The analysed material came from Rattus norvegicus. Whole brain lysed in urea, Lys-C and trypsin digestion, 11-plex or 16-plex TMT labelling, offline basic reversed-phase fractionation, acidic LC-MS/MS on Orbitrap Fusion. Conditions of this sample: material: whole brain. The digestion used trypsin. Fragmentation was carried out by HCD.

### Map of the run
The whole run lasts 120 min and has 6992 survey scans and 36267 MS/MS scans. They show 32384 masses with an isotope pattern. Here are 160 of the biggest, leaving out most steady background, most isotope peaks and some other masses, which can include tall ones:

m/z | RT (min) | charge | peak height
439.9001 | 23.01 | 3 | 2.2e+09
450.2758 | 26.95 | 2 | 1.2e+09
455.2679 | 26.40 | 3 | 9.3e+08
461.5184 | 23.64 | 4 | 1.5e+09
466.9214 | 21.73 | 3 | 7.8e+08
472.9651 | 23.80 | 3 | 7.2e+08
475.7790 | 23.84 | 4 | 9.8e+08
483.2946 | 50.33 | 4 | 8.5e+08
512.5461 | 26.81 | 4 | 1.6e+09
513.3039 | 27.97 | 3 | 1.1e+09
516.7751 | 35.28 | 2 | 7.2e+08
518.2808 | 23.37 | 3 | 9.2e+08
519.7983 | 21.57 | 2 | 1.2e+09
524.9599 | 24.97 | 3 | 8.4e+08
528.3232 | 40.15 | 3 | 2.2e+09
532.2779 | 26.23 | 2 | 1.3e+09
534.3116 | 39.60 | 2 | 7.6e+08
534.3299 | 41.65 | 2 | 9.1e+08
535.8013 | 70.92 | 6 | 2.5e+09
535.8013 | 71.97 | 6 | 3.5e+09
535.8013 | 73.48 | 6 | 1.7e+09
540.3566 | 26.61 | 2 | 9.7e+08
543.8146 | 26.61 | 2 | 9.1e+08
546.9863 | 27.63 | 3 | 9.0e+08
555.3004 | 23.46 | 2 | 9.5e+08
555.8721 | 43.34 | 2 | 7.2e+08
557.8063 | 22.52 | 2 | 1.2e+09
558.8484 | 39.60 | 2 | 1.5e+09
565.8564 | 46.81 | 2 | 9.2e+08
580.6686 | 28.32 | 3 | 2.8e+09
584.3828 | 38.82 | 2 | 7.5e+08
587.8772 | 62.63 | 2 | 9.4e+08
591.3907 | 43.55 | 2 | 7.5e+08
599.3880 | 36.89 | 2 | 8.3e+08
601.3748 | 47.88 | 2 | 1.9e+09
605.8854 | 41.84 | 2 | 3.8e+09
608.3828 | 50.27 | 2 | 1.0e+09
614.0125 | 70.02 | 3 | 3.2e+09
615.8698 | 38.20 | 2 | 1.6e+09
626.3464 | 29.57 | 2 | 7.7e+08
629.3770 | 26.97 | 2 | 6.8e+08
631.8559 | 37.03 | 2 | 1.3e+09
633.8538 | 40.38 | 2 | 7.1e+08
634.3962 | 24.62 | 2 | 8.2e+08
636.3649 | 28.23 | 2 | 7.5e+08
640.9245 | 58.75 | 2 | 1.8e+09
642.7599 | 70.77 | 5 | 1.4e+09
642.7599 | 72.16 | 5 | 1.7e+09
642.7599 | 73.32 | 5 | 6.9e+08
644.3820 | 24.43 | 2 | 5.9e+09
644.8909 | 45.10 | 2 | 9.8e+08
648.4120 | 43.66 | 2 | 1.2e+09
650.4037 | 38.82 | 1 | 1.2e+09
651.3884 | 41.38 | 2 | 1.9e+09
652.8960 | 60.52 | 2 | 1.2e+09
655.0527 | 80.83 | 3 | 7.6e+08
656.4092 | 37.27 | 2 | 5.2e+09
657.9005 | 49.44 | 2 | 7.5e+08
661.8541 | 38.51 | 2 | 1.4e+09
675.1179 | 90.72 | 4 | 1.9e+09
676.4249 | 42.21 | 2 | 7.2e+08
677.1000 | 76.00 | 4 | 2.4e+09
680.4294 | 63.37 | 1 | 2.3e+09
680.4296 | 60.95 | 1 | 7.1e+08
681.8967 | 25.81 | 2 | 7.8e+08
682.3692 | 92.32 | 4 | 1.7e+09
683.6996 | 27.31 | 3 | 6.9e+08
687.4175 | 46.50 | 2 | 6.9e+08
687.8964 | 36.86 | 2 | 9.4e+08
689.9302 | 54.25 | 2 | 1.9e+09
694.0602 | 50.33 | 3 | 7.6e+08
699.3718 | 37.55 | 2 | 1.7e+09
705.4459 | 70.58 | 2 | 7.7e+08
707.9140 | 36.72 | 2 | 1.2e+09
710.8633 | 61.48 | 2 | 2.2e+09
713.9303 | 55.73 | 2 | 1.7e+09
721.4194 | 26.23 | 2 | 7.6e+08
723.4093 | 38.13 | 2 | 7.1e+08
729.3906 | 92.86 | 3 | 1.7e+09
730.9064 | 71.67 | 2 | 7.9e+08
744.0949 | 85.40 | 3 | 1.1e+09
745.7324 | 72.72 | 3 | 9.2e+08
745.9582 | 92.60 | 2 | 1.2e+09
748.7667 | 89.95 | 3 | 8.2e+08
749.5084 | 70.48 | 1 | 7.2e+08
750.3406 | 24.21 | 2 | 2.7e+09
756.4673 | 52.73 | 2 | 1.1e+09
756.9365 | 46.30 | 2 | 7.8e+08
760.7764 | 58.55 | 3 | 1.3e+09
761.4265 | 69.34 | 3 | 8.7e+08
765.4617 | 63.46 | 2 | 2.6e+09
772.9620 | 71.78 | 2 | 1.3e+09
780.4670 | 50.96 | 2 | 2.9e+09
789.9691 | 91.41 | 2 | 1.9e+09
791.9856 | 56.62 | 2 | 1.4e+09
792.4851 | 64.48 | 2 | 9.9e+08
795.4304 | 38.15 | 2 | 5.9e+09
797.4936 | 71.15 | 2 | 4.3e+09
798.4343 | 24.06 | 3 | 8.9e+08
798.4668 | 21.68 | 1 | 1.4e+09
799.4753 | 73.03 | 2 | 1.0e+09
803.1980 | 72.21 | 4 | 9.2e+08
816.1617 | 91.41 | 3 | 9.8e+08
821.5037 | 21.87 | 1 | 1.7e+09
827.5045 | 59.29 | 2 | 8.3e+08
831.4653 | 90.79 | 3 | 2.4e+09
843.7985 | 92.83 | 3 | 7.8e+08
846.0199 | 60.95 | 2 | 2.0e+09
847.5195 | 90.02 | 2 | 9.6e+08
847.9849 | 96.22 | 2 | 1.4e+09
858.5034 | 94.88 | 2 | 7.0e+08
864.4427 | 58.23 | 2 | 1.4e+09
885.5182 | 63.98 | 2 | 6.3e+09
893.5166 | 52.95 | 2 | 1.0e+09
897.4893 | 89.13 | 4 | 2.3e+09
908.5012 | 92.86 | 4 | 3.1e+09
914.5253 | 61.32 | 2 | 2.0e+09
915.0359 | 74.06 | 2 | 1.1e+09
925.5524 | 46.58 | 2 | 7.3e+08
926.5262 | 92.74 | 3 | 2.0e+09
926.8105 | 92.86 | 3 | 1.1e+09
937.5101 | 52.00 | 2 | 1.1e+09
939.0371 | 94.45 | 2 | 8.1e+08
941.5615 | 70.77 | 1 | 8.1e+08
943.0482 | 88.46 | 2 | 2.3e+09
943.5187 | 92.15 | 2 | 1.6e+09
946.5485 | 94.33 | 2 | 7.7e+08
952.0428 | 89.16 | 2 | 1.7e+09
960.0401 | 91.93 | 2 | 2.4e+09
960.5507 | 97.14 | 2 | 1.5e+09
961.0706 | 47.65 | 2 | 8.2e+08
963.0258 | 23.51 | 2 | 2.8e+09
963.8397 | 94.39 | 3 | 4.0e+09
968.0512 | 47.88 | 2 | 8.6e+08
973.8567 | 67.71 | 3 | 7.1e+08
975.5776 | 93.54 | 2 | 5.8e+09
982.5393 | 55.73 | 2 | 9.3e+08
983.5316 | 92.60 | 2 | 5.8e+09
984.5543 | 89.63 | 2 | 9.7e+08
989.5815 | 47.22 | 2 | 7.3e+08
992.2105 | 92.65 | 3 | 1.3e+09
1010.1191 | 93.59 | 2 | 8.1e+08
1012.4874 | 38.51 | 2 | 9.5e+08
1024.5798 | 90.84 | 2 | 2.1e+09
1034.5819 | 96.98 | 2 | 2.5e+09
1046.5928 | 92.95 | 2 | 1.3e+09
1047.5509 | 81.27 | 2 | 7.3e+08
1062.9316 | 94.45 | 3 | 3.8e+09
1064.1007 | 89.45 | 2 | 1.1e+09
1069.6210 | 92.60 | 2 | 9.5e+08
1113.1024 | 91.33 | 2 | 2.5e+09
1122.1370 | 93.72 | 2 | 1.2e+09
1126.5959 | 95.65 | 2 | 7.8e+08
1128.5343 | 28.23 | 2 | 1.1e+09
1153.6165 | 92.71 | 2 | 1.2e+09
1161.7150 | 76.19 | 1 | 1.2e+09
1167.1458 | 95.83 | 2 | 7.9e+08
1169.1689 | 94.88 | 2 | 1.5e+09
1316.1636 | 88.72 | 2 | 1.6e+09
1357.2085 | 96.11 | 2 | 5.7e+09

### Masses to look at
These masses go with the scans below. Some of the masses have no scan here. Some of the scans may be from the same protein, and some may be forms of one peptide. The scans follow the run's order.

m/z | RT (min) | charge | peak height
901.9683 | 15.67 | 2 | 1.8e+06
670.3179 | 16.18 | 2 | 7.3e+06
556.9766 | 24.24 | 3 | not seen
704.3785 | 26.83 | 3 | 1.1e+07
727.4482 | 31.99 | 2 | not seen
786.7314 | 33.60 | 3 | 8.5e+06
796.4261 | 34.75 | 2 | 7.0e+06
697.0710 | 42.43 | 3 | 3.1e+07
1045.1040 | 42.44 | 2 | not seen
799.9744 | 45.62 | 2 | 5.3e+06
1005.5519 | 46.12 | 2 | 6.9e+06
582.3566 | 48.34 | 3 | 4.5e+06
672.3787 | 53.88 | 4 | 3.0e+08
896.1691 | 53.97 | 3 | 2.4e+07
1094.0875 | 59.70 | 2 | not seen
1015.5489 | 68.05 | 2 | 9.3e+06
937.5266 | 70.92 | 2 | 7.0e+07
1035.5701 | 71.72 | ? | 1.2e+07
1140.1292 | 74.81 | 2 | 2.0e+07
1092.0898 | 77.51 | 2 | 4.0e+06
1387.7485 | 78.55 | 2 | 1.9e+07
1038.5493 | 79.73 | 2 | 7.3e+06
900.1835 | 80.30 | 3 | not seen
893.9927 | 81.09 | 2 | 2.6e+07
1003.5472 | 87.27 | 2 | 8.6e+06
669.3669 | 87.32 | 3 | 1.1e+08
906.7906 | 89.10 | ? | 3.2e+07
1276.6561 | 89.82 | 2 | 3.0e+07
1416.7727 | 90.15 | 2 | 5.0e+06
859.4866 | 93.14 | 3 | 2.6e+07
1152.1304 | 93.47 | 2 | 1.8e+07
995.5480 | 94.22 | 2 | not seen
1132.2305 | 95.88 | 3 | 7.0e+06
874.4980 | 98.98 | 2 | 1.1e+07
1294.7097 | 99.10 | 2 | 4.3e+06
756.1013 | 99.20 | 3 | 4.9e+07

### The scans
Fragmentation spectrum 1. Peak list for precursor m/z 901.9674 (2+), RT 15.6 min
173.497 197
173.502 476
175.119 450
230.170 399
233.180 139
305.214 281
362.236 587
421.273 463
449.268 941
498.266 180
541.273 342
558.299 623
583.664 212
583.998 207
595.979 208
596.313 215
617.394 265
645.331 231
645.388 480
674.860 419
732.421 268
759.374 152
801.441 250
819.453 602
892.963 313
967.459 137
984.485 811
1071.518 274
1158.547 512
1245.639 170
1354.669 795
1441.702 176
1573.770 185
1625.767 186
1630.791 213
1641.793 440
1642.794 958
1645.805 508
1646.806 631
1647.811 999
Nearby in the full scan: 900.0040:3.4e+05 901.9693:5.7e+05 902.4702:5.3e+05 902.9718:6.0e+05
Proposed peptide: [+304.2071]-GSPVSSPQNSPGTQR
Assignment confidence: 0.99
Runners-up: none
Source protein: HECT-type E3 ubiquitin transferase (Hecw2, D4ADD3)
Assignments:
b2: 449.268
y9: 984.485
y13: 1354.669
y5: 558.299
b6: 819.453
b1: 362.236
y11: 1158.547
b4: 645.388
a2: 421.273
y1: 175.119
y5-NH3: 541.273
p-H2O++: 892.963
whole tag: 305.214
y10: 1071.518
b5: 732.421
a4: 617.394
b6-H2O: 801.441
y6: 645.331
y14: 1441.702
b10: 1245.639
y7: 759.374
y9-NH3: 967.459

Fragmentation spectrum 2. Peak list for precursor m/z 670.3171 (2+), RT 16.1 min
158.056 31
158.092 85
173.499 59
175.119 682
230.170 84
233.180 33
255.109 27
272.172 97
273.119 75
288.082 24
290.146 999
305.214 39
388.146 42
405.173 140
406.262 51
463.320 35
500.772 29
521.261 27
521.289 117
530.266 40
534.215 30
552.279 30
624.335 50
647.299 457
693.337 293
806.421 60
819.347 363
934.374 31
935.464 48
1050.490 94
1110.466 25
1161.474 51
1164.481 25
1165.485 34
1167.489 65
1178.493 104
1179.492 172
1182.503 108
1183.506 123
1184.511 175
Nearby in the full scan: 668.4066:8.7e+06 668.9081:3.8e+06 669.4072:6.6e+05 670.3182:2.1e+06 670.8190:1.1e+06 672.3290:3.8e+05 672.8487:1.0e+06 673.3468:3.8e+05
Proposed peptide: [+304.2071]-TDGDIEDDR
Assignment confidence: 0.99
Runners-up: none
Source protein: Acetyl-CoA carboxylase 1 (Acaca, P11497)
Assignments:
y2: 290.146
y1: 175.119
y5: 647.299
y7: 819.347
b4: 693.337
y3: 405.173
b2: 521.289
b7: 1050.490
y1-NH3: 158.092
y2-NH3: 273.119
b5: 806.421
b1: 406.262
b6: 935.464
y3-NH3: 388.146
whole tag: 305.214
y8: 934.374
y4: 534.215
DGD internal: 288.082

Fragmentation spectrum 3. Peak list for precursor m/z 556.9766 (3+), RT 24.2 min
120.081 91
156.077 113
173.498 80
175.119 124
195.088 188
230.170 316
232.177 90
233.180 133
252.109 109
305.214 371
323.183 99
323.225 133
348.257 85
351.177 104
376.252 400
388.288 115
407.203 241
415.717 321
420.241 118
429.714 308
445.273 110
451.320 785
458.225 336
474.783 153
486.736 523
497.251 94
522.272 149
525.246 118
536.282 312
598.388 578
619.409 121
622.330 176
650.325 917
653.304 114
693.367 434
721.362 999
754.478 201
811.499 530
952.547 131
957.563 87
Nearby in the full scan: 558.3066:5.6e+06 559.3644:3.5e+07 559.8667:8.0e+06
Proposed peptide: [+304.2071]-AC[+57.0215]NAHGGVFK[+304.2071]
Assignment confidence: 0.99
Runners-up: none
Source protein: HECT domain E3 ubiquitin protein ligase 4 (Hectd4, A0A8I5ZZM0)
Assignments:
b4: 721.362
b3: 650.325
y1: 451.320
y2: 598.388
y5: 811.499
b7++: 486.736
a4: 693.367
b1: 376.252
whole tag: 305.214
b6++: 458.225
b2: 536.282
b5++: 429.714
y4: 754.478
HG internal: 195.088
a3: 622.330
y6++: 474.783
HGG internal: 252.109
HGGV internal: 351.177
F immonium: 120.081
a1: 348.257

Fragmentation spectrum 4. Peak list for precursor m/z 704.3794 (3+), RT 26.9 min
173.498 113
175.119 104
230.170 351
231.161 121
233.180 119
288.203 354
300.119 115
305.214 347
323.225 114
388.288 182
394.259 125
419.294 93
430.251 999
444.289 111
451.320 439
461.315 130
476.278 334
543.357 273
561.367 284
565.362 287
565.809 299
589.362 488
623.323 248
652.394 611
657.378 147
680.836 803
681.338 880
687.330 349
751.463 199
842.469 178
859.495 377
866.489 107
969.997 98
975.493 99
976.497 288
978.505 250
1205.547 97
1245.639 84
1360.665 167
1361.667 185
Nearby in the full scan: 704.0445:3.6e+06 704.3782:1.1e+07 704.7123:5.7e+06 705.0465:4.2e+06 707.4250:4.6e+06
Proposed peptide: [+304.2071]-RVPSDVGDDDVSNK[+304.2071]
Assignment confidence: 0.99
Runners-up: none
Source protein: Syndecan-4 (Sdc4, P34901)
Assignments:
b5++: 430.251
b10++ isotope: 681.338
b10++: 680.836
y3: 652.394
y1: 451.320
b5: 859.495
whole tag: 305.214
b8++: 565.809
y2: 565.362
b2-NH3: 543.357
b9++: 623.323
y4: 751.463
b10 isotope: 1361.667
b5-NH3: 842.469
b10: 1360.665
b1: 461.315
b1++: 231.161
PSD internal: 300.119
y5: 866.489
b9: 1245.639

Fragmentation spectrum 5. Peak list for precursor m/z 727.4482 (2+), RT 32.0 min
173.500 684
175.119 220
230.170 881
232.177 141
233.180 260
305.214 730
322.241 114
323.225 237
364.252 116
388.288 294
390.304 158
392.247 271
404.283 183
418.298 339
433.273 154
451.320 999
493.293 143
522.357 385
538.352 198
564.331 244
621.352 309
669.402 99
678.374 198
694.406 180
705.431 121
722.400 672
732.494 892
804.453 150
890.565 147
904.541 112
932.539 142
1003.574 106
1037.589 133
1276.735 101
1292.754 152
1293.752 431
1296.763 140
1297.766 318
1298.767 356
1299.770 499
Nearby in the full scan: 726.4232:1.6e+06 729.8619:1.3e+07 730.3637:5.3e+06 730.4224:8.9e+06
Proposed peptide: [+304.2071]-STAGTPLAK[+304.2071]
Assignment confidence: 0.99
Runners-up: none
Source protein: Myosin light chain 6B like 1 (Myl6bl1, D3ZHA7)
Assignments:
y1: 451.320
y4: 732.494
whole tag: 305.214
b5: 722.400
y2: 522.357
b4: 621.352
b1: 392.247
b3: 564.331
a5: 694.406
y6: 890.565
b2: 493.293
b7: 932.539
a1: 364.252
a7: 904.541
b8: 1003.574

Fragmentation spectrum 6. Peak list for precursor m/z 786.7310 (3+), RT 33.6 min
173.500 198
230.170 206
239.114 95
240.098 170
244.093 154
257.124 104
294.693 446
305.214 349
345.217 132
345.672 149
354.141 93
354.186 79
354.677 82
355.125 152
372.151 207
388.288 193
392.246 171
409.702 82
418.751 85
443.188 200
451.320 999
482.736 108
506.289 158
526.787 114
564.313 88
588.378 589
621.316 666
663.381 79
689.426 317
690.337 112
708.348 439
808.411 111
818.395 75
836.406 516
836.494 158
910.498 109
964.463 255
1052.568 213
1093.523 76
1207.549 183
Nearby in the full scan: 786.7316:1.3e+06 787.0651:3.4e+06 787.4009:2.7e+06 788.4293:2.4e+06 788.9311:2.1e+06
Proposed peptide: [+304.2071]-SNDSQQQDVSEFTHK[+304.2071]
Assignment confidence: 0.99
Runners-up: none
Source protein: Ubiquitin carboxyl-terminal hydrolase 25 (Usp25, A0A8I5ZPF8)
Assignments:
y1: 451.320
b3: 621.316
y2: 588.378
b5: 836.406
y2++: 294.693
b4: 708.348
whole tag: 305.214
y3: 689.426
b6: 964.463
y6: 1052.568
QQD internal: 372.151
b8: 1207.549
b1: 392.246
y4: 836.494
b2: 506.289
QD internal: 244.093
y3++: 345.217
y6++: 526.787
b4-H2O: 690.337
a5: 808.411
QQ internal: 257.124
TH internal: 239.114
y4++: 418.751
b5-H2O: 818.395

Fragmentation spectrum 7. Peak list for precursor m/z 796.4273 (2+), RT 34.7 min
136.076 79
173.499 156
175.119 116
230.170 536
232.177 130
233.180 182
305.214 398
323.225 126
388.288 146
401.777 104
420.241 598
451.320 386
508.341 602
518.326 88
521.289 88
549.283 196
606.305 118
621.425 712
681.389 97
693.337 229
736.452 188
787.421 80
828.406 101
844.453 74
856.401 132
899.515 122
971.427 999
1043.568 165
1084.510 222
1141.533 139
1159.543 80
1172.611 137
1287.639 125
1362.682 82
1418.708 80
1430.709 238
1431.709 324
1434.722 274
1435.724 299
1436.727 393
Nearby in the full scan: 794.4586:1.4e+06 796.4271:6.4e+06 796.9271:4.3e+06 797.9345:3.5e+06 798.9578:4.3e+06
Proposed peptide: [+304.2071]-DEGSYDLGK[+304.2071]
Assignment confidence: 0.99
Runners-up: none
Source protein: Syndecan-4 (Sdc4, P34901)
Assignments:
b6: 971.427
y3: 621.425
y2: 508.341
b1: 420.241
whole tag: 305.214
y1: 451.320
b4: 693.337
b7: 1084.510
b2: 549.283
y4: 736.452
y7: 1043.568
b8: 1141.533
y8: 1172.611
b5: 856.401
y5: 899.515
b3: 606.305
a5: 828.406
a2: 521.289
p-H2O++: 787.421
Y immonium: 136.076

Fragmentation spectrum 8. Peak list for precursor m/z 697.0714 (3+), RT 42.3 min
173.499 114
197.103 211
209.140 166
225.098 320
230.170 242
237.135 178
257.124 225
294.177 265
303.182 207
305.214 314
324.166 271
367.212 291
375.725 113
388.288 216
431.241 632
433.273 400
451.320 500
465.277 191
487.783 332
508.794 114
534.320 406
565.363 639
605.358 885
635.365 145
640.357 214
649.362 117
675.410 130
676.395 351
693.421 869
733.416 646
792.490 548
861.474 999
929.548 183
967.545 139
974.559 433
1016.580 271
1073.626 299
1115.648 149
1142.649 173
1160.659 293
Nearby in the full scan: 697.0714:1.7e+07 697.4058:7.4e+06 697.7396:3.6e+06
Proposed peptide: [+304.2071]-QTAQQIVSHVQNK[+304.2071]
Assignment confidence: 0.99
Runners-up: none
Source protein: Family with sequence similarity 120 member A (Fam120a, D4AB03)
Assignments:
b5: 861.474
b3: 605.358
y3: 693.421
b4: 733.416
y2: 565.363
y4: 792.490
y1: 451.320
b6: 974.559
b2: 534.320
b1: 433.273
y3-NH3: 676.395
SH internal: 225.098
whole tag: 305.214
b7: 1073.626
b8: 1160.659
VSH internal: 324.166
y6: 1016.580
QQ internal: 257.124
b9-H2O++: 640.357
SH-CO internal: 197.103
y5++: 465.277
y5: 929.548
HV internal: 237.135
b8-H2O: 1142.649
HV-CO internal: 209.140
y7: 1115.648
y3-H2O: 675.410
b9++: 649.362
y6++: 508.794

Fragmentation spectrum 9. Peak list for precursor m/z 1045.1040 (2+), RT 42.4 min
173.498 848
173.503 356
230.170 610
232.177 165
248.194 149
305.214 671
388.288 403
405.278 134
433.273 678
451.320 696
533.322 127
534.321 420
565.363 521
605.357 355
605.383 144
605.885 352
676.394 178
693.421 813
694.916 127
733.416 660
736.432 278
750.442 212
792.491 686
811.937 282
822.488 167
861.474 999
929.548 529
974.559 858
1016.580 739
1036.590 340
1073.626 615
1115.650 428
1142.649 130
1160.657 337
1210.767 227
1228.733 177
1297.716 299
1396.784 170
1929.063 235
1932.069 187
The same neutral mass as scan 8, in a different charge state and at about the same time. Shared peaks include scan 8's b8, y1, y2, y3, y4, y5, y6 and y7.
Proposed peptide: [+304.2071]-QTAQQIVSHVQNK[+304.2071]
Assignment confidence: 0.99
Runners-up: none
Source protein: Family with sequence similarity 120 member A (Fam120a, D4AB03)
Assignments:
b5: 861.474
b6: 974.559
y3: 693.421
y6: 1016.580
y1: 451.320
y4: 792.491
b1: 433.273
whole tag: 305.214
b4: 733.416
b7: 1073.626
y5: 929.548
y2: 565.363
y7: 1115.650
b2: 534.321
b3: 605.357
p-NH3++: 1036.590
b8: 1160.657
b9: 1297.716
y3-NH3: 676.394
y8: 1228.733
b10: 1396.784
a1: 405.278
b8-H2O: 1142.649

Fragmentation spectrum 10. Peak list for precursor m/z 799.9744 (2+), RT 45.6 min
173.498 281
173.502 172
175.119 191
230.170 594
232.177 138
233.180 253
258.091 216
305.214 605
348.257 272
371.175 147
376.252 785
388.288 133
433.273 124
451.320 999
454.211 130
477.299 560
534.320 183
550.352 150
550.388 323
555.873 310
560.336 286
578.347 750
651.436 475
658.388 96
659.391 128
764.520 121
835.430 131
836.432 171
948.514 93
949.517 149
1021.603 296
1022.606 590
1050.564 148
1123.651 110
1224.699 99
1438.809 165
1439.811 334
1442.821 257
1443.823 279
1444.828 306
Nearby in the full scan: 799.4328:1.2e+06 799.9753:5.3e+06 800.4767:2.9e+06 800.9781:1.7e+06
Proposed peptide: [+304.2071]-ATTPC[+57.0215]ITVK[+304.2071]
Assignment confidence: 0.99
Runners-up: none
Source protein: HECT-type E3 ubiquitin transferase (Hecw2, D4ADD3)
Assignments:
y1: 451.320
b1: 376.252
b3: 578.347
whole tag: 305.214
b2: 477.299
y3: 651.436
y2: 550.388
y6: 1021.603
b3-H2O: 560.336
a1: 348.257
PC[+57.0215] internal: 258.091
a3: 550.352
PC[+57.0215]I internal: 371.175
b5: 835.430
y4: 764.520
b6: 948.514

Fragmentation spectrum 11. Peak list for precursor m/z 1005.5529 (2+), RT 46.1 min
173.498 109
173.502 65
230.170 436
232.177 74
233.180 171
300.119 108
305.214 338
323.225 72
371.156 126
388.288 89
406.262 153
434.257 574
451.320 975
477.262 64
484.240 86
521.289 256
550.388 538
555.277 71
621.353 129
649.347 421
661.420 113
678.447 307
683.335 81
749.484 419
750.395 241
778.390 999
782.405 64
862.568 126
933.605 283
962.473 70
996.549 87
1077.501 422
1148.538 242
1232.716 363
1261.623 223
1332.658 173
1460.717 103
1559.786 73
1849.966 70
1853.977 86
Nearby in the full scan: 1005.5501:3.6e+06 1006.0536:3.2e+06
Proposed peptide: [+304.2071]-ESQEPSDALAQVK[+304.2071]
Assignment confidence: 0.99
Runners-up: none
Source protein: ARFGEF family member 3 (Arfgef3, D3ZF86)
Assignments:
b4: 778.390
y1: 451.320
b1: 434.257
y2: 550.388
b7: 1077.501
b3: 649.347
y4: 749.484
y9: 1232.716
whole tag: 305.214
y3: 678.447
y6: 933.605
b2: 521.289
b8: 1148.538
a4: 750.395
b9: 1261.623
b10: 1332.658
a1: 406.262
a3: 621.353
PSDA internal: 371.156
y5: 862.568
y3-NH3: 661.420
PSD internal: 300.119
b11: 1460.717
p-H2O++: 996.549
PSDAL internal: 484.240
b12: 1559.786
PSDALA internal: 555.277
b6: 962.473

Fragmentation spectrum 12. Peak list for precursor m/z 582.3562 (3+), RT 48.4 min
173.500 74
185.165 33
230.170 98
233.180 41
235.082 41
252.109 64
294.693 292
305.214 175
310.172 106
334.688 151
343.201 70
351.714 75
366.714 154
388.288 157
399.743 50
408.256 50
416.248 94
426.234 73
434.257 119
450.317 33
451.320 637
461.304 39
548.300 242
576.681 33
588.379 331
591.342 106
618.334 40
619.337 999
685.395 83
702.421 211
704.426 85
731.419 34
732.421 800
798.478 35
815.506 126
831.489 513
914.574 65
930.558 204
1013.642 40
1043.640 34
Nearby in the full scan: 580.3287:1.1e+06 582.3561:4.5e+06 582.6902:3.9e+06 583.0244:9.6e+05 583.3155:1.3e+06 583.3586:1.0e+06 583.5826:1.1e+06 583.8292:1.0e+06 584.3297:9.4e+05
Proposed peptide: [+304.2071]-ENAIVVLNHK[+304.2071]
Assignment confidence: 0.99
Runners-up: none
Source protein: 1-acyl-sn-glycerol-3-phosphate acyltransferase delta (Agpat4, Q924S1)
Assignments:
b3: 619.337
b4: 732.421
y1: 451.320
b5: 831.489
y2: 588.379
y2++: 294.693
b2: 548.300
y3: 702.421
b6: 930.558
whole tag: 305.214
y4: 815.506
b1: 434.257
a3: 591.342
a4: 704.426
y3-NH3: 685.395
y3++: 351.714
y3-NH3++: 343.201
y5: 914.574
NH internal: 252.109
y4++: 408.256
y4-NH3++: 399.743
y6: 1013.642
y4-NH3: 798.478
b7: 1043.640
p-NH3+++: 576.681

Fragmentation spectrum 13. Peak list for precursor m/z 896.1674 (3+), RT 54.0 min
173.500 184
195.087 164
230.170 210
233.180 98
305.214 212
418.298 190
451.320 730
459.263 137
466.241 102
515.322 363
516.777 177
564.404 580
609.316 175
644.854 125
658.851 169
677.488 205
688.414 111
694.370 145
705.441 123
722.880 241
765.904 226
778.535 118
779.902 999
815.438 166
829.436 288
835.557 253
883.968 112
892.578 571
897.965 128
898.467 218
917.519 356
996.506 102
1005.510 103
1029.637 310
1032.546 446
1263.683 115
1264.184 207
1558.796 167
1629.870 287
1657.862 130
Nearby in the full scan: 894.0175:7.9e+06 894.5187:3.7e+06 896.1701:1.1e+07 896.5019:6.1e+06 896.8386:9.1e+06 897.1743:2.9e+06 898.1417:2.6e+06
Proposed peptide: [+304.2071]-IMRPDDANVAGNVHGGTILK[+304.2071]
Assignment confidence: 0.99
Runners-up: none
Source protein: Cytosolic acyl coenzyme A thioester hydrolase (Acot7, Q64559)
Assignments:
b12++: 779.902
y1: 451.320
y2: 564.404
y6: 892.578
b6: 1032.546
y7++: 515.322
b5: 917.519
y7: 1029.637
b13++: 829.436
a13: 1629.870
y5: 835.557
b11++: 722.880
b14++ isotope: 898.467
whole tag: 305.214
y3: 677.488
b1: 418.298
b6++: 516.777
b8++: 609.316
b9++: 658.851
b12: 1558.796
HG internal: 195.087
b10++: 694.370
b5++: 459.263
b13: 1657.862
b14++: 897.965
b3: 705.441
y4: 778.535
b3-NH3: 688.414
b17++: 1005.510
b17-H2O++: 996.506

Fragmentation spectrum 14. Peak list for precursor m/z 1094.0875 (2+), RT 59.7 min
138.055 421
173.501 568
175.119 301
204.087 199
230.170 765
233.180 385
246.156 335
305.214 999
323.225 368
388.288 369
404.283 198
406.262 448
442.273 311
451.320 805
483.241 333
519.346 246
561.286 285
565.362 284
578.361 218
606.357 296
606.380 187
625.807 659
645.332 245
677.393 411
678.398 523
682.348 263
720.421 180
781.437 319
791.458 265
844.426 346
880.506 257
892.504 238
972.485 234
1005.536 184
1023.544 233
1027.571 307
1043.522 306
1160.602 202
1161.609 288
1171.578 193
Proposed peptide: [+304.2071]-TLSNATMHFVSENK[+304.2071]
Assignment confidence: 0.99
Runners-up: none
Source protein: CYFIP related Rac1 interactor A (Cyria, A6HAQ2)
Assignments:
whole tag: 305.214
y1: 451.320
b1: 406.262
y4: 781.437
y6: 1027.571
b8 isotope: 1161.609
y2: 565.362
b5: 791.458
y5: 880.506
b2: 519.346
b9-H2O++: 645.332
b6: 892.504
b7: 1023.544
b8: 1160.602
b3: 606.380
b7-H2O: 1005.536
b4: 720.421

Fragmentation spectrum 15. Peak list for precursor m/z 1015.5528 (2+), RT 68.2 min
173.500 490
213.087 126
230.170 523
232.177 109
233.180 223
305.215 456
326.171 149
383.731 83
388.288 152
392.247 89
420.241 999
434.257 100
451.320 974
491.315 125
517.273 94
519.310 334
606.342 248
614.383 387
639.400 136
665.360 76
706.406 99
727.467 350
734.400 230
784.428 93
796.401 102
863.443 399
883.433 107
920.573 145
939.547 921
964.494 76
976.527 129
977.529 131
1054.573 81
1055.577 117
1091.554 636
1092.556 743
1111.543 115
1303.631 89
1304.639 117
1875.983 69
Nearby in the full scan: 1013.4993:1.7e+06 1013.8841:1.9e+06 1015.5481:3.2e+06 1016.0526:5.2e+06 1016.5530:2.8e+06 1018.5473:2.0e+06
Proposed peptide: [+304.2071]-DVSQELDPDLYK[+304.2071]
Assignment confidence: 0.99
Runners-up: none
Source protein: Islet cell autoantigen 1 (Ica1, Q63054)
Assignments:
b1: 420.241
y1: 451.320
y5: 939.547
b7 isotope: 1092.556
b7: 1091.554
whole tag: 305.215
b5: 863.443
y2: 614.383
y3: 727.467
b2: 519.310
b3: 606.342
b4: 734.400
LDP internal: 326.171
b6 isotope: 977.529
b6: 976.527
DP internal: 213.087
a2: 491.315
b9 isotope: 1304.639
a4: 706.406
a1: 392.247
b9: 1303.631
y6: 1054.573

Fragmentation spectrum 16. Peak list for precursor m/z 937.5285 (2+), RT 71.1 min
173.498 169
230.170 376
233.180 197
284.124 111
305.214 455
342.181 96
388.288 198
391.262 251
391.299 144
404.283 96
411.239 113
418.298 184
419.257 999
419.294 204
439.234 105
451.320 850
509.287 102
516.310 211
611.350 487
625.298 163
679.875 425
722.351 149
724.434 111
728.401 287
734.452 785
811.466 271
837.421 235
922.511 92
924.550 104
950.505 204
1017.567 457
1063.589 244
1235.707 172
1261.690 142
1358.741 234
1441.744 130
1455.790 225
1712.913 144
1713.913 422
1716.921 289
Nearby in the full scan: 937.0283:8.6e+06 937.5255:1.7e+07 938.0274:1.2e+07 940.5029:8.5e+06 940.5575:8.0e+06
Proposed peptide: [+304.2071]-NPPPFPGEPWK[+304.2071]
Assignment confidence: 0.98
Runners-up: none
Source protein: Heat shock protein beta-8 (Hspb8, Q9EPX0)
Assignments:
b1: 419.257
y1: 451.320
y3: 734.452
y6: 1017.567
whole tag: 305.214
y9++: 679.875
y10++: 728.401
a1: 391.262
y9: 1358.741
y10: 1455.790
b2: 516.310
PPFPGE internal: 625.298
y8: 1261.690
PGE internal: 284.124
PPPF internal: 439.234
y6++: 509.287
PPF internal: 342.181

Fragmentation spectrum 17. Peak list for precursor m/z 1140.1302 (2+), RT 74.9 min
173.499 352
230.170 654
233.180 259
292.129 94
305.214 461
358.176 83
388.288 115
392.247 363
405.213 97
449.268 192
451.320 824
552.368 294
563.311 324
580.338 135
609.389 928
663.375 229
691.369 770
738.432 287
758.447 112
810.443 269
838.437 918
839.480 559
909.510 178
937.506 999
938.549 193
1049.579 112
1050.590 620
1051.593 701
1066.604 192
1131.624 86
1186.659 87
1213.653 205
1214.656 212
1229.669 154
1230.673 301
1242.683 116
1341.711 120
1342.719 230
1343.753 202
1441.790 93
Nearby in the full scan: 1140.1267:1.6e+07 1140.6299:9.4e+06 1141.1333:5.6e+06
Proposed peptide: [+304.2071]-SGNQFVLYQVTEGTK[+304.2071]
Assignment confidence: 0.99
Runners-up: none
Source protein: Kininogen-1 (Kng1, P08934)
Assignments:
b6: 937.506
y3: 609.389
b5: 838.437
y1: 451.320
b4: 691.369
b7 isotope: 1051.593
b7: 1050.590
y5: 839.480
whole tag: 305.214
b1: 392.247
b3: 563.311
y2: 552.368
y4: 738.432
a5: 810.443
a4: 663.375
b8 isotope: 1214.656
b8: 1213.653
y6: 938.549
y7: 1066.604
b2: 449.268
a6: 909.510
y8: 1229.669
b9: 1341.711
y7-NH3: 1049.579
LYQ internal: 405.213
YQ internal: 292.129
p-NH3++: 1131.624

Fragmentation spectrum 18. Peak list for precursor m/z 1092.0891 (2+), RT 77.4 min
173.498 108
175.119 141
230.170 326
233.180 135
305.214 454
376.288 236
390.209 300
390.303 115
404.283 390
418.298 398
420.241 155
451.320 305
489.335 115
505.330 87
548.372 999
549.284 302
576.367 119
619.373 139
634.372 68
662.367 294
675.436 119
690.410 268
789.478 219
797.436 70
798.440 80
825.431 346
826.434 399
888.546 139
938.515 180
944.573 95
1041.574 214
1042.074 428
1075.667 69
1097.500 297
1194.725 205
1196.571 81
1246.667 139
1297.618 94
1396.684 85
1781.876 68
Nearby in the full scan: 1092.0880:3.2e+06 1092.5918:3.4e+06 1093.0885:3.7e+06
Proposed peptide: [+304.2071]-DEIYIPLQDEDPK[+304.2071]
Assignment confidence: 0.99
Runners-up: none
Source protein: HECT domain E3 ubiquitin protein ligase 4 (Hectd4, A0A8I5ZZM0)
Assignments:
y2: 548.372
whole tag: 305.214
b4: 825.431
y1: 451.320
b2: 549.284
b3: 662.367
b5: 938.515
b1: 420.241
a4: 797.436
a3: 634.372

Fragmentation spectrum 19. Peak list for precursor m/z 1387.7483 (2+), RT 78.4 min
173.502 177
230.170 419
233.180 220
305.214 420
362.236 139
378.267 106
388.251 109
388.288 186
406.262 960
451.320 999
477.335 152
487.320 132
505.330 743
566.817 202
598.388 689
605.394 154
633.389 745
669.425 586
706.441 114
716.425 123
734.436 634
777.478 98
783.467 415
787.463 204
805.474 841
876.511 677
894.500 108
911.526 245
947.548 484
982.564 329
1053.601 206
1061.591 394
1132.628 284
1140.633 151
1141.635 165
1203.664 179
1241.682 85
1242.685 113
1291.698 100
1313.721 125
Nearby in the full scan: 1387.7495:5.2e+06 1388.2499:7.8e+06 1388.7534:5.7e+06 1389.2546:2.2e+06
Proposed peptide: [+304.2071]-TVQTAAANAASTAATSAAQNAFK[+304.2071]
Assignment confidence: 0.99
Runners-up: none
Source protein: Secretory carrier-associated membrane protein 1 (Scamp1, P56603)
Assignments:
y1: 451.320
b1: 406.262
b5: 805.474
b3: 633.389
b2: 505.330
y2: 598.388
b6: 876.511
b4: 734.436
y3: 669.425
b7: 947.548
whole tag: 305.214
y4: 783.467
b8: 1061.591
y6: 982.564
b9: 1132.628
y5: 911.526
y7: 1053.601
b5-H2O: 787.463
b10: 1203.664
y8 isotope: 1141.635
a3: 605.394
a2: 477.335
y8: 1140.633
b2-H2O: 487.320
b4-H2O: 716.425
a4: 706.441
y9 isotope: 1242.685
y5-NH3: 894.500
a1: 378.267
a5: 777.478
y9: 1241.682

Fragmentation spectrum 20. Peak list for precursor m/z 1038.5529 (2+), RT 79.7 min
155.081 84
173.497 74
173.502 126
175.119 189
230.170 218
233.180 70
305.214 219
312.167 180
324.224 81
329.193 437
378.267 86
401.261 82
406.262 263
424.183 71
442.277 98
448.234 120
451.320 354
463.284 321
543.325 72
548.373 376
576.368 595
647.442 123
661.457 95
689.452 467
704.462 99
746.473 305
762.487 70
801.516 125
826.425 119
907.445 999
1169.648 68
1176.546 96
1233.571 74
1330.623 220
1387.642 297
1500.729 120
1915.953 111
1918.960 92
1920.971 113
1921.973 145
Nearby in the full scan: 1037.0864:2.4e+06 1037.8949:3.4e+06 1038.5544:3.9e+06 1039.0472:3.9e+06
Proposed peptide: [+304.2071]-TGLLGPGPGDGC[+57.0215]FTLPGR
Assignment confidence: 0.90
Runners-up: none
Source protein: Splicing regulator ARVCF (Arvcf, B4F7F3)
Assignments:
y8: 907.445
b3: 576.368
b4: 689.452
y3: 329.193
a3: 548.373
b2: 463.284
b5: 746.473
y14: 1387.642
b1: 406.262
y13: 1330.623
whole tag: 305.214
y1: 175.119
y3-NH3: 312.167
y15: 1500.729
y4: 442.277
y11: 1176.546
a4: 661.457
a1: 378.267
GP internal: 155.081
y12: 1233.571
y5: 543.325
PGPGD internal: 424.183
b10: 1169.648

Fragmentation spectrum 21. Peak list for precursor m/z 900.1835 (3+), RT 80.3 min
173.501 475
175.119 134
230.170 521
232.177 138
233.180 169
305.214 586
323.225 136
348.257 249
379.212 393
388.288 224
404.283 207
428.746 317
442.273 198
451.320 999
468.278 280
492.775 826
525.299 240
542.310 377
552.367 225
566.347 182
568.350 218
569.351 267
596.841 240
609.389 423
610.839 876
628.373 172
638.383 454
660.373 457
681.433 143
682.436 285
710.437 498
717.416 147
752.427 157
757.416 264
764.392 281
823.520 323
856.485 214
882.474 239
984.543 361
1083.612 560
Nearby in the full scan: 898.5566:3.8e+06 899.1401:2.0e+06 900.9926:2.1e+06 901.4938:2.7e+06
Proposed peptide: [+304.2071]-HSVEVQVHVLSENILTGTK[+304.2071]
Assignment confidence: 0.99
Runners-up: none
Source protein: Cytosolic acyl coenzyme A thioester hydrolase (Acot7, Q64559)
Assignments:
y1: 451.320
b8++: 610.839
b6++: 492.775
whole tag: 305.214
b7: 1083.612
y4: 710.437
b9++: 660.373
y3: 609.389
b4++: 379.212
b7++: 542.310
b6: 984.543
y5: 823.520
b5++: 428.746
b4: 757.416
y2: 552.367
b5: 856.485
b1: 442.273
b3: 628.373

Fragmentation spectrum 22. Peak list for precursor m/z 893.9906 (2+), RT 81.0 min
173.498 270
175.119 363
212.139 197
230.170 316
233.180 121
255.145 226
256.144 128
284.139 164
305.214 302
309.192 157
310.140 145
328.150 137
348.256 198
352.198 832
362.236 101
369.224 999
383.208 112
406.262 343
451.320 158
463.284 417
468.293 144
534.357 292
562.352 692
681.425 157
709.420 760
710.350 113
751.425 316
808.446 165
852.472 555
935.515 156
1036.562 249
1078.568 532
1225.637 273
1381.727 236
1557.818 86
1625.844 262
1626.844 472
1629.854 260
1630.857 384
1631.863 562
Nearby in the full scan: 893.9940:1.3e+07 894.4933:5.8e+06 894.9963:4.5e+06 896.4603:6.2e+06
Proposed peptide: [+304.2071]-TGVFPETPWVPPR
Assignment confidence: 0.99
Runners-up: none
Source protein: 1-acyl-sn-glycerol-3-phosphate acyltransferase delta (Agpat4, Q924S1)
Assignments:
y3: 369.224
y3-NH3: 352.198
b4: 709.420
b3: 562.352
y7: 852.472
y9: 1078.568
b2: 463.284
y1: 175.119
b1: 406.262
y6: 751.425
whole tag: 305.214
a3: 534.357
y10: 1225.637
b7: 1036.562
y12: 1381.727
y2-NH3: 255.145
PW internal: 284.139
a4: 681.425
b6: 935.515
PET-H2O internal: 310.140
y4: 468.293
PET internal: 328.150
PW-CO internal: 256.144
PETPWV internal: 710.350
PWV internal: 383.208

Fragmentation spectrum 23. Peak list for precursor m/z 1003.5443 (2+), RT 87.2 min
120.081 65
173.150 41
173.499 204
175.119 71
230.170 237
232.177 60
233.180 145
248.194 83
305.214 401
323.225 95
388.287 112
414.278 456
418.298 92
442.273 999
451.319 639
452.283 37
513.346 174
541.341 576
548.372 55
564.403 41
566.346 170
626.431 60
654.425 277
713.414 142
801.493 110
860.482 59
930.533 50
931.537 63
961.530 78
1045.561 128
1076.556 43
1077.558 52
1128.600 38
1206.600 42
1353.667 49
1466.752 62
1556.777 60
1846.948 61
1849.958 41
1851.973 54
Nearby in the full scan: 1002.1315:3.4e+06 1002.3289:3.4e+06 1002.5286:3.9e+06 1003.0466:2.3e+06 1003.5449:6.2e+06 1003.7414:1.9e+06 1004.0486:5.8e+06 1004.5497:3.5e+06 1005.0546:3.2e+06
Proposed peptide: [+304.2071]-HVLFEDTFFDK[+304.2071]
Assignment confidence: 0.99
Runners-up: none
Source protein: Synaptic vesicle glycoprotein 2B (Sv2b, Q63564)
Assignments:
b1: 442.273
y1: 451.319
b2: 541.341
a1: 414.278
whole tag: 305.214
b3: 654.425
a2: 513.346
y2: 566.346
y3: 713.414
b6: 1045.561
b4: 801.493
y5: 961.530
F immonium: 120.081
a3: 626.431
y4: 860.482
y6 isotope: 1077.558
b5: 930.533
y6: 1076.556
b7-H2O: 1128.600

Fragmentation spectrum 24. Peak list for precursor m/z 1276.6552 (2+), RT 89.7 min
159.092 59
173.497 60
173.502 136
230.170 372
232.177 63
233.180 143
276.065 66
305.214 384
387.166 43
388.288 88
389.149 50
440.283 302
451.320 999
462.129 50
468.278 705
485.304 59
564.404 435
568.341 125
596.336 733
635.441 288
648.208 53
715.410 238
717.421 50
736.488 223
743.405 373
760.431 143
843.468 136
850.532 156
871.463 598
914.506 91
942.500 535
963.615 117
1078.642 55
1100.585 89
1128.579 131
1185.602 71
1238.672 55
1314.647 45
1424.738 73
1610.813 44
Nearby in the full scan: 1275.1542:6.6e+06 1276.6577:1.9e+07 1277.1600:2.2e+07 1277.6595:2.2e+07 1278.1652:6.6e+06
Proposed peptide: [+304.2071]-YQFQAWGEC[+57.0215]DLNTALK[+304.2071]
Assignment confidence: 0.99
Runners-up: none
Source protein: Pleiotrophin (Ptn, P63090)
Assignments:
y1: 451.320
b2: 596.336
b1: 468.278
b4: 871.463
b5: 942.500
y2: 564.404
whole tag: 305.214
b3: 743.405
a1: 440.283
y3: 635.441
a3: 715.410
y4: 736.488
y5: 850.532
a4: 843.468
b6: 1128.579
a2: 568.341
y6: 963.615
a5: 914.506
a6: 1100.585
y10: 1424.738
b7: 1185.602
C[+57.0215]D internal: 276.065
W immonium: 159.092
y8: 1238.672
y7: 1078.642
GEC[+57.0215]D internal: 462.129
C[+57.0215]DL internal: 389.149
b8: 1314.647
y11: 1610.813

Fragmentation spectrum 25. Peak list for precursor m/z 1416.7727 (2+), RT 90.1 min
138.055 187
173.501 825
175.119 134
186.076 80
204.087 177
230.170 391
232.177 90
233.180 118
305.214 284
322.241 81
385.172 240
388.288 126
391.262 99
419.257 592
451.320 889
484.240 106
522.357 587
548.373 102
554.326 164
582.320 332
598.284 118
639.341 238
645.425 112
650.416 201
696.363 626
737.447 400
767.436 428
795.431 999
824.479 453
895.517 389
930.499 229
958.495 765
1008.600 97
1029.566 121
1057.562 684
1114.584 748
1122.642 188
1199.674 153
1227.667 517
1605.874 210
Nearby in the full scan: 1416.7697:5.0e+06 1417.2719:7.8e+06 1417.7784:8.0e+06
Proposed peptide: [+304.2071]-NYGGVYVGLPSEAVNIASSQAK[+304.2071]
Assignment confidence: 0.99
Runners-up: none
Source protein: Overexpressed in colon carcinoma 1 protein homolog (P0CD96)
Assignments:
b5: 795.431
y1: 451.320
b6: 958.495
b8: 1114.584
b7: 1057.562
b4: 696.363
b1: 419.257
y2: 522.357
b9: 1227.667
y5: 824.479
a5: 767.436
y4: 737.447
y6: 895.517
b2: 582.320
whole tag: 305.214
PSEA internal: 385.172
b3: 639.341
a6: 930.499
y13: 1605.874
y3: 650.416
y8: 1122.642
a2: 554.326
a9: 1199.674
a7: 1029.566
PSEAVN internal: 598.284
PSEAV internal: 484.240
a1: 391.262
y7: 1008.600

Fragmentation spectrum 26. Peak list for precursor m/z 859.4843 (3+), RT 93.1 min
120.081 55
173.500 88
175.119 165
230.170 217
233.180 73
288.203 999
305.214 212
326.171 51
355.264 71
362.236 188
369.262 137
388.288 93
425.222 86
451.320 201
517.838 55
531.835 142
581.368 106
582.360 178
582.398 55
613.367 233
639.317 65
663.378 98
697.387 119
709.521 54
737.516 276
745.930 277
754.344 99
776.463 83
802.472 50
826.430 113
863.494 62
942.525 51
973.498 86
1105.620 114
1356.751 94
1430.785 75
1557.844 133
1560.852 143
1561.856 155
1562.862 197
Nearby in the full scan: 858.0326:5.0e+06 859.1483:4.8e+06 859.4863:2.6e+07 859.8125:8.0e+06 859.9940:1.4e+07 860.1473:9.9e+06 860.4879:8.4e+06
Proposed peptide: [+304.2071]-K[+304.2071]PPMVVDDLFEDMK[+304.2071]
Assignment confidence: 0.99
Runners-up: none
Source protein: Spectrin repeat containing nuclear envelope protein 1 (Syne1, A0ABK0LEP2)
Assignments:
b8++: 745.930
b1: 737.516
whole tag: 305.214
y1: 451.320
y2: 582.360
b4++: 531.835
b1++: 369.262
y3: 697.387
y4: 826.430
b5++: 581.368
PPMV internal: 425.222
y5: 973.498
PPMVVD internal: 639.317
F immonium: 120.081
a1: 709.521
b9++: 802.472

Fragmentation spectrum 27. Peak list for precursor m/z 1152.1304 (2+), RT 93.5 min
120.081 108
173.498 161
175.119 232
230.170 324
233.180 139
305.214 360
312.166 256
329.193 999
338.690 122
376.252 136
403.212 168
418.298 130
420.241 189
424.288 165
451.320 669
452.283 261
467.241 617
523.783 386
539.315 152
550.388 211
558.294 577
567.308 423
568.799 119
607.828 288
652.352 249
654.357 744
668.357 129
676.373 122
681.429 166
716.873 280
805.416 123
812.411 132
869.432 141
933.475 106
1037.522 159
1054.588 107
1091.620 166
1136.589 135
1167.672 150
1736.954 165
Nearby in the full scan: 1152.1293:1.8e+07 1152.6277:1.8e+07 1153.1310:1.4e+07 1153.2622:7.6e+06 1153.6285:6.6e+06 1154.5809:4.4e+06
Proposed peptide: [+304.2071]-FDTGSGPAVLTSLVPVEPGR
Assignment confidence: 0.99
Runners-up: none
Source protein: Agrin (Agrn, P25304)
Assignments:
y3: 329.193
y6: 654.357
b2: 567.308
whole tag: 305.214
b1: 452.283
y3-NH3: 312.166
y1: 175.119
y18: 1736.954
a1: 424.288
b8: 1037.522
a2: 539.315
y11: 1167.672
b6: 869.432
b9: 1136.589
b5: 812.411
b3: 668.357
F immonium: 120.081
y10: 1054.588

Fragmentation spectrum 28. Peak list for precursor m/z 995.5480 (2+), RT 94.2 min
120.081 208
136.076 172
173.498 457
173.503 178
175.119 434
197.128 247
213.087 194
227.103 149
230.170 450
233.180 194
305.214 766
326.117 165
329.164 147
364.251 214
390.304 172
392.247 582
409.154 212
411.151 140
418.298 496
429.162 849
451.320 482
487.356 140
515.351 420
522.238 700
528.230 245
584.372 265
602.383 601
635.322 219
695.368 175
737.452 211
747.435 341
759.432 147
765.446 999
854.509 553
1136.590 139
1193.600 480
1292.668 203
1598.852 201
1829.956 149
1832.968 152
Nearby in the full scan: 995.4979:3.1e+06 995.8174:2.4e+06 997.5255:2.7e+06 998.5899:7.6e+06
Proposed peptide: [+304.2071]-SPAAQYVDLLLNPER
Assignment confidence: 0.90
Runners-up: none
Source protein: Endoplasmic reticulum oxidoreductase 1 beta (Ero1b, A0A8I6A3H1)
Assignments:
whole tag: 305.214
b1: 392.247
y7: 854.509
y1: 175.119
a1: 364.251
y14: 1598.852
Y immonium: 136.076
b5: 759.432
b8: 1136.590

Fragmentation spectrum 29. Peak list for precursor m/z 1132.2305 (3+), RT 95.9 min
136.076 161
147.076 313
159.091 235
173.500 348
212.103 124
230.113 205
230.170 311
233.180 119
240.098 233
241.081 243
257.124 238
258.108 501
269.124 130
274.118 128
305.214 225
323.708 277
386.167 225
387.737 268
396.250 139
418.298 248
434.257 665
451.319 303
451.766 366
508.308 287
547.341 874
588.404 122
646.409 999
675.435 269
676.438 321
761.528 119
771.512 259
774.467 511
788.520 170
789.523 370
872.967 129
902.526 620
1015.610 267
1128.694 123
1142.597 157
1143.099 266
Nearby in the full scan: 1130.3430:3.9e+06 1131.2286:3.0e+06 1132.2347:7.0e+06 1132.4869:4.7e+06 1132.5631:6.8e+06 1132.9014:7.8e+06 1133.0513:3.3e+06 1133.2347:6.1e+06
Proposed peptide: [+304.2071]-EIVQQLIDEYHAATRPDYISWGTQEQ
Assignment confidence: 0.90
Runners-up: none
Source protein: Tubulin gamma-1 chain (Tubg1, P83888)
Assignments:
b3: 646.409
b2: 547.341
b1: 434.257
b5: 902.526
b4: 774.467
y2-H2O: 258.108
y1: 147.076
b6: 1015.610
b17++ isotope: 1143.099
QQ internal: 257.124
W immonium: 159.091
y3-H2O: 386.167
whole tag: 305.214
TQ internal: 230.113
Y immonium: 136.076
b17++: 1142.597
SW internal: 274.118
TQ-H2O internal: 212.103
b7: 1128.694

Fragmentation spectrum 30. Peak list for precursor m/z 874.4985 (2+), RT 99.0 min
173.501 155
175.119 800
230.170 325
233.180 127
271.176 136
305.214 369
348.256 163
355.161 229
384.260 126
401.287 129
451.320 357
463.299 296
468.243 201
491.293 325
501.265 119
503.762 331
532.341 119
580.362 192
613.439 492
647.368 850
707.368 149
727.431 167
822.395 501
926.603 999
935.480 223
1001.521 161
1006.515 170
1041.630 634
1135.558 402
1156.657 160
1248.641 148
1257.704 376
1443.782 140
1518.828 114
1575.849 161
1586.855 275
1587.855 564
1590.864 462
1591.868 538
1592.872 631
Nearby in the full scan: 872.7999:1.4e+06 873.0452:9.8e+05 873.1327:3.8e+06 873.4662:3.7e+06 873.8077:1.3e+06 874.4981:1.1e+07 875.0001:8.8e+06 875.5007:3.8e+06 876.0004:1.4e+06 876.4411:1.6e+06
Proposed peptide: [+304.2071]-WTDDLAELVLLR
Assignment confidence: 0.99
Runners-up: none
Source protein: Spectrin repeat containing nuclear envelope protein 1 (Syne1, A0ABK0LEP2)
Assignments:
y8: 926.603
y1: 175.119
y9: 1041.630
b4: 822.395
y5: 613.439
b7: 1135.558
y11: 1257.704
whole tag: 305.214
b1: 491.293
a1: 463.299
b5: 935.480
b6: 1006.515
y10: 1156.657
b3: 707.368
b8: 1248.641
y2-NH3: 271.176
y3: 401.287
y3-NH3: 384.260

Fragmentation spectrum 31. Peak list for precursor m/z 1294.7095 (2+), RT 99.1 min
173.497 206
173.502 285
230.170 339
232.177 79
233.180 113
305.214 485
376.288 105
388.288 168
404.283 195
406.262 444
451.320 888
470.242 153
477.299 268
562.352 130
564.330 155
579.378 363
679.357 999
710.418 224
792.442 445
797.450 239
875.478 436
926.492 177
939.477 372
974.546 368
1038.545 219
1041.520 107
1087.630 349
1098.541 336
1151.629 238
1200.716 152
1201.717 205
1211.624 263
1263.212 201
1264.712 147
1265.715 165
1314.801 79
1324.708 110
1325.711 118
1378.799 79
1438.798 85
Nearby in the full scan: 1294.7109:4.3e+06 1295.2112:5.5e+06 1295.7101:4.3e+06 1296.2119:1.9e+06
Proposed peptide: [+304.2071]-TASDLM[+15.9949]VLLLLGDESMQK[+304.2071]
Assignment confidence: 0.99
Runners-up: none
Source protein: Rap1 GTPase-GDP dissociation stimulator 1 (Rap1gds1, A0A0G2K1D2)
Assignments:
b4: 679.357
y1: 451.320
whole tag: 305.214
b5: 792.442
b1: 406.262
b6-CH4SO: 875.478
b6: 939.477
b7-CH4SO: 974.546
y2: 579.378
b8-CH4SO: 1087.630
y7: 1098.541
b2: 477.299
y8: 1211.624
y4: 797.450
b8: 1151.629
y3: 710.418
b7: 1038.545
b9-CH4SO isotope: 1201.717
y5: 926.492
b9 isotope: 1265.715
b3: 564.330
b9-CH4SO: 1200.716
b9: 1264.712
y2-NH3: 562.352
y9 isotope: 1325.711
y9: 1324.708
y6: 1041.520

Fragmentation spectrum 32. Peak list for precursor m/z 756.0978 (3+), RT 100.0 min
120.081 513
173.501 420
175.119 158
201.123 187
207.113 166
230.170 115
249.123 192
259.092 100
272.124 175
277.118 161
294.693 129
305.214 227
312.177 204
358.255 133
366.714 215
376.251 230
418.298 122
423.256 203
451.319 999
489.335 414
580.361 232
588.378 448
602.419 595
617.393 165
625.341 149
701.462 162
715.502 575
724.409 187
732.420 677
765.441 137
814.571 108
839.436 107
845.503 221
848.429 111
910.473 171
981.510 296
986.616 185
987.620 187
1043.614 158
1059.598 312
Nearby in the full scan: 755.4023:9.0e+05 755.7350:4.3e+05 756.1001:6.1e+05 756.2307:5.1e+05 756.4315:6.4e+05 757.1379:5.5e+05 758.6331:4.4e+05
Proposed peptide: [+304.2071]-ALQDLVDLLDTGQEK[+304.2071]
Assignment confidence: 0.99
Runners-up: none
Source protein: Spectrin repeat containing nuclear envelope protein 1 (Syne1, A0ABK0LEP2)
Assignments:
y1: 451.319
b4: 732.420
b2: 489.335
b7: 1059.598
y6: 981.510
y2: 580.361
b1: 376.251
whole tag: 305.214
b5: 845.503
b3: 617.393
y4: 765.441
Likely also present: [+304.2071]-ALLLVGDVAQAADVAIEHR [z=3] - y1 175.119, y2 312.177, b3 602.419, y5 625.341, b4 715.502, y6 724.409, b5 814.571, y7 839.436, y8 910.473, b7 986.616

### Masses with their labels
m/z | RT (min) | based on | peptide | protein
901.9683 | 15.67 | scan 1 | [+304.2071]-GSPVSSPQNSPGTQR | Hecw2
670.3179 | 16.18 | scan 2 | [+304.2071]-TDGDIEDDR | Acaca
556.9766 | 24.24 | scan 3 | [+304.2071]-AC[+57.0215]NAHGGVFK[+304.2071] | Hectd4
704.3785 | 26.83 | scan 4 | [+304.2071]-RVPSDVGDDDVSNK[+304.2071] | Sdc4
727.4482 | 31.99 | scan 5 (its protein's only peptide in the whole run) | [+304.2071]-STAGTPLAK[+304.2071] | Myl6bl1 (rests on one peptide)
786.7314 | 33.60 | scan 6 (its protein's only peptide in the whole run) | [+304.2071]-SNDSQQQDVSEFTHK[+304.2071] | Usp25 (rests on one peptide)
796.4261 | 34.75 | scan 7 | [+304.2071]-DEGSYDLGK[+304.2071] | Sdc4
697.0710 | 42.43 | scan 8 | [+304.2071]-QTAQQIVSHVQNK[+304.2071] | Fam120a
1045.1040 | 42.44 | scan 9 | [+304.2071]-QTAQQIVSHVQNK[+304.2071] | Fam120a
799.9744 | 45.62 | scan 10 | [+304.2071]-ATTPC[+57.0215]ITVK[+304.2071] | Hecw2
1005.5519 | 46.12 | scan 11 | [+304.2071]-ESQEPSDALAQVK[+304.2071] | Arfgef3
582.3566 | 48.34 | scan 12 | [+304.2071]-ENAIVVLNHK[+304.2071] | Agpat4
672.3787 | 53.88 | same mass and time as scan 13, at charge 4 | [+304.2071]-IMRPDDANVAGNVHGGTILK[+304.2071] | Acot7
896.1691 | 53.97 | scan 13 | [+304.2071]-IMRPDDANVAGNVHGGTILK[+304.2071] | Acot7
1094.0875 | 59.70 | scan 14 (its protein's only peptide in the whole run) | [+304.2071]-TLSNATMHFVSENK[+304.2071] | Cyria (rests on one peptide)
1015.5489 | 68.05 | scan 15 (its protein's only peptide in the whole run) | [+304.2071]-DVSQELDPDLYK[+304.2071] | Ica1 (rests on one peptide)
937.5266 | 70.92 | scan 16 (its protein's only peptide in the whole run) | [+304.2071]-NPPPFPGEPWK[+304.2071] | Hspb8 (rests on one peptide)
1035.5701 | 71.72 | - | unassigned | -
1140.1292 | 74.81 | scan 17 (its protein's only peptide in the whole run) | [+304.2071]-SGNQFVLYQVTEGTK[+304.2071] | Kng1 (rests on one peptide)
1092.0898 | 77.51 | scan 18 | [+304.2071]-DEIYIPLQDEDPK[+304.2071] | Hectd4
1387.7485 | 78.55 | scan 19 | [+304.2071]-TVQTAAANAASTAATSAAQNAFK[+304.2071] | Scamp1
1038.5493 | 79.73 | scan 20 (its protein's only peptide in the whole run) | [+304.2071]-TGLLGPGPGDGC[+57.0215]FTLPGR | Arvcf (rests on one peptide)
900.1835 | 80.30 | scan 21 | [+304.2071]-HSVEVQVHVLSENILTGTK[+304.2071] | Acot7
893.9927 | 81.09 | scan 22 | [+304.2071]-TGVFPETPWVPPR | Agpat4
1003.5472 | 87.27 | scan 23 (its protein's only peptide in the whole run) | [+304.2071]-HVLFEDTFFDK[+304.2071] | Sv2b (rests on one peptide)
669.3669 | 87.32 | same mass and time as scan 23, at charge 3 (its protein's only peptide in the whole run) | [+304.2071]-HVLFEDTFFDK[+304.2071] | Sv2b (rests on one peptide)
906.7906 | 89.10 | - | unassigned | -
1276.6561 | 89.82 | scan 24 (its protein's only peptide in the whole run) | [+304.2071]-YQFQAWGEC[+57.0215]DLNTALK[+304.2071] | Ptn (rests on one peptide)
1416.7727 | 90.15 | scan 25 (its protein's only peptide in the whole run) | [+304.2071]-NYGGVYVGLPSEAVNIASSQAK[+304.2071] | Overexpressed in colon carcinoma 1 protein homolog (P0CD96) (rests on one peptide)
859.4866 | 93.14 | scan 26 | [+304.2071]-K[+304.2071]PPMVVDDLFEDMK[+304.2071] | Syne1
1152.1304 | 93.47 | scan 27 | [+304.2071]-FDTGSGPAVLTSLVPVEPGR | Agrn
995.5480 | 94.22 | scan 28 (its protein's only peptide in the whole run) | [+304.2071]-SPAAQYVDLLLNPER | Ero1b (rests on one peptide)
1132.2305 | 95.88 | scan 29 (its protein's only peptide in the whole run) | [+304.2071]-EIVQQLIDEYHAATRPDYISWGTQEQ | Tubg1 (rests on one peptide)
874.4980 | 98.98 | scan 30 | [+304.2071]-WTDDLAELVLLR | Syne1
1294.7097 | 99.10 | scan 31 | [+304.2071]-TASDLM[+15.9949]VLLLLGDESMQK[+304.2071] | Rap1gds1
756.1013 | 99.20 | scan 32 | [+304.2071]-ALQDLVDLLDTGQEK[+304.2071] | Syne1

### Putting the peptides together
- Scans 1 and 10: 2 peptides of HECT-type E3 ubiquitin transferase (Hecw2, D4ADD3). These scans cover residues 152-160 and 1172-1186 of its 1578 residues.
- Scans 3 and 18: 2 peptides of HECT domain E3 ubiquitin protein ligase 4 (Hectd4, A0A8I5ZZM0). These scans cover residues 3509-3531 of its 4506 residues.
- Scans 4 and 7: 2 peptides of Syndecan-4 (Sdc4, P34901). These scans cover residues 119-132 and 180-188 of its 202 residues.
- Scans 12 and 22: 2 peptides of 1-acyl-sn-glycerol-3-phosphate acyltransferase delta (Agpat4, Q924S1). These scans cover residues 88-97 and 291-303 of its 378 residues.
- Scans 13 and 21: 2 peptides of Cytosolic acyl coenzyme A thioester hydrolase (Acot7, Q64559). These scans cover residues 60-79 and 135-153 of its 381 residues.
- Scans 26, 30 and 32: 3 peptides of Spectrin repeat containing nuclear envelope protein 1 (Syne1, A0ABK0LEP2). These scans cover residues 45-58, 6597-6611 and 7727-7738 of its 8820 residues.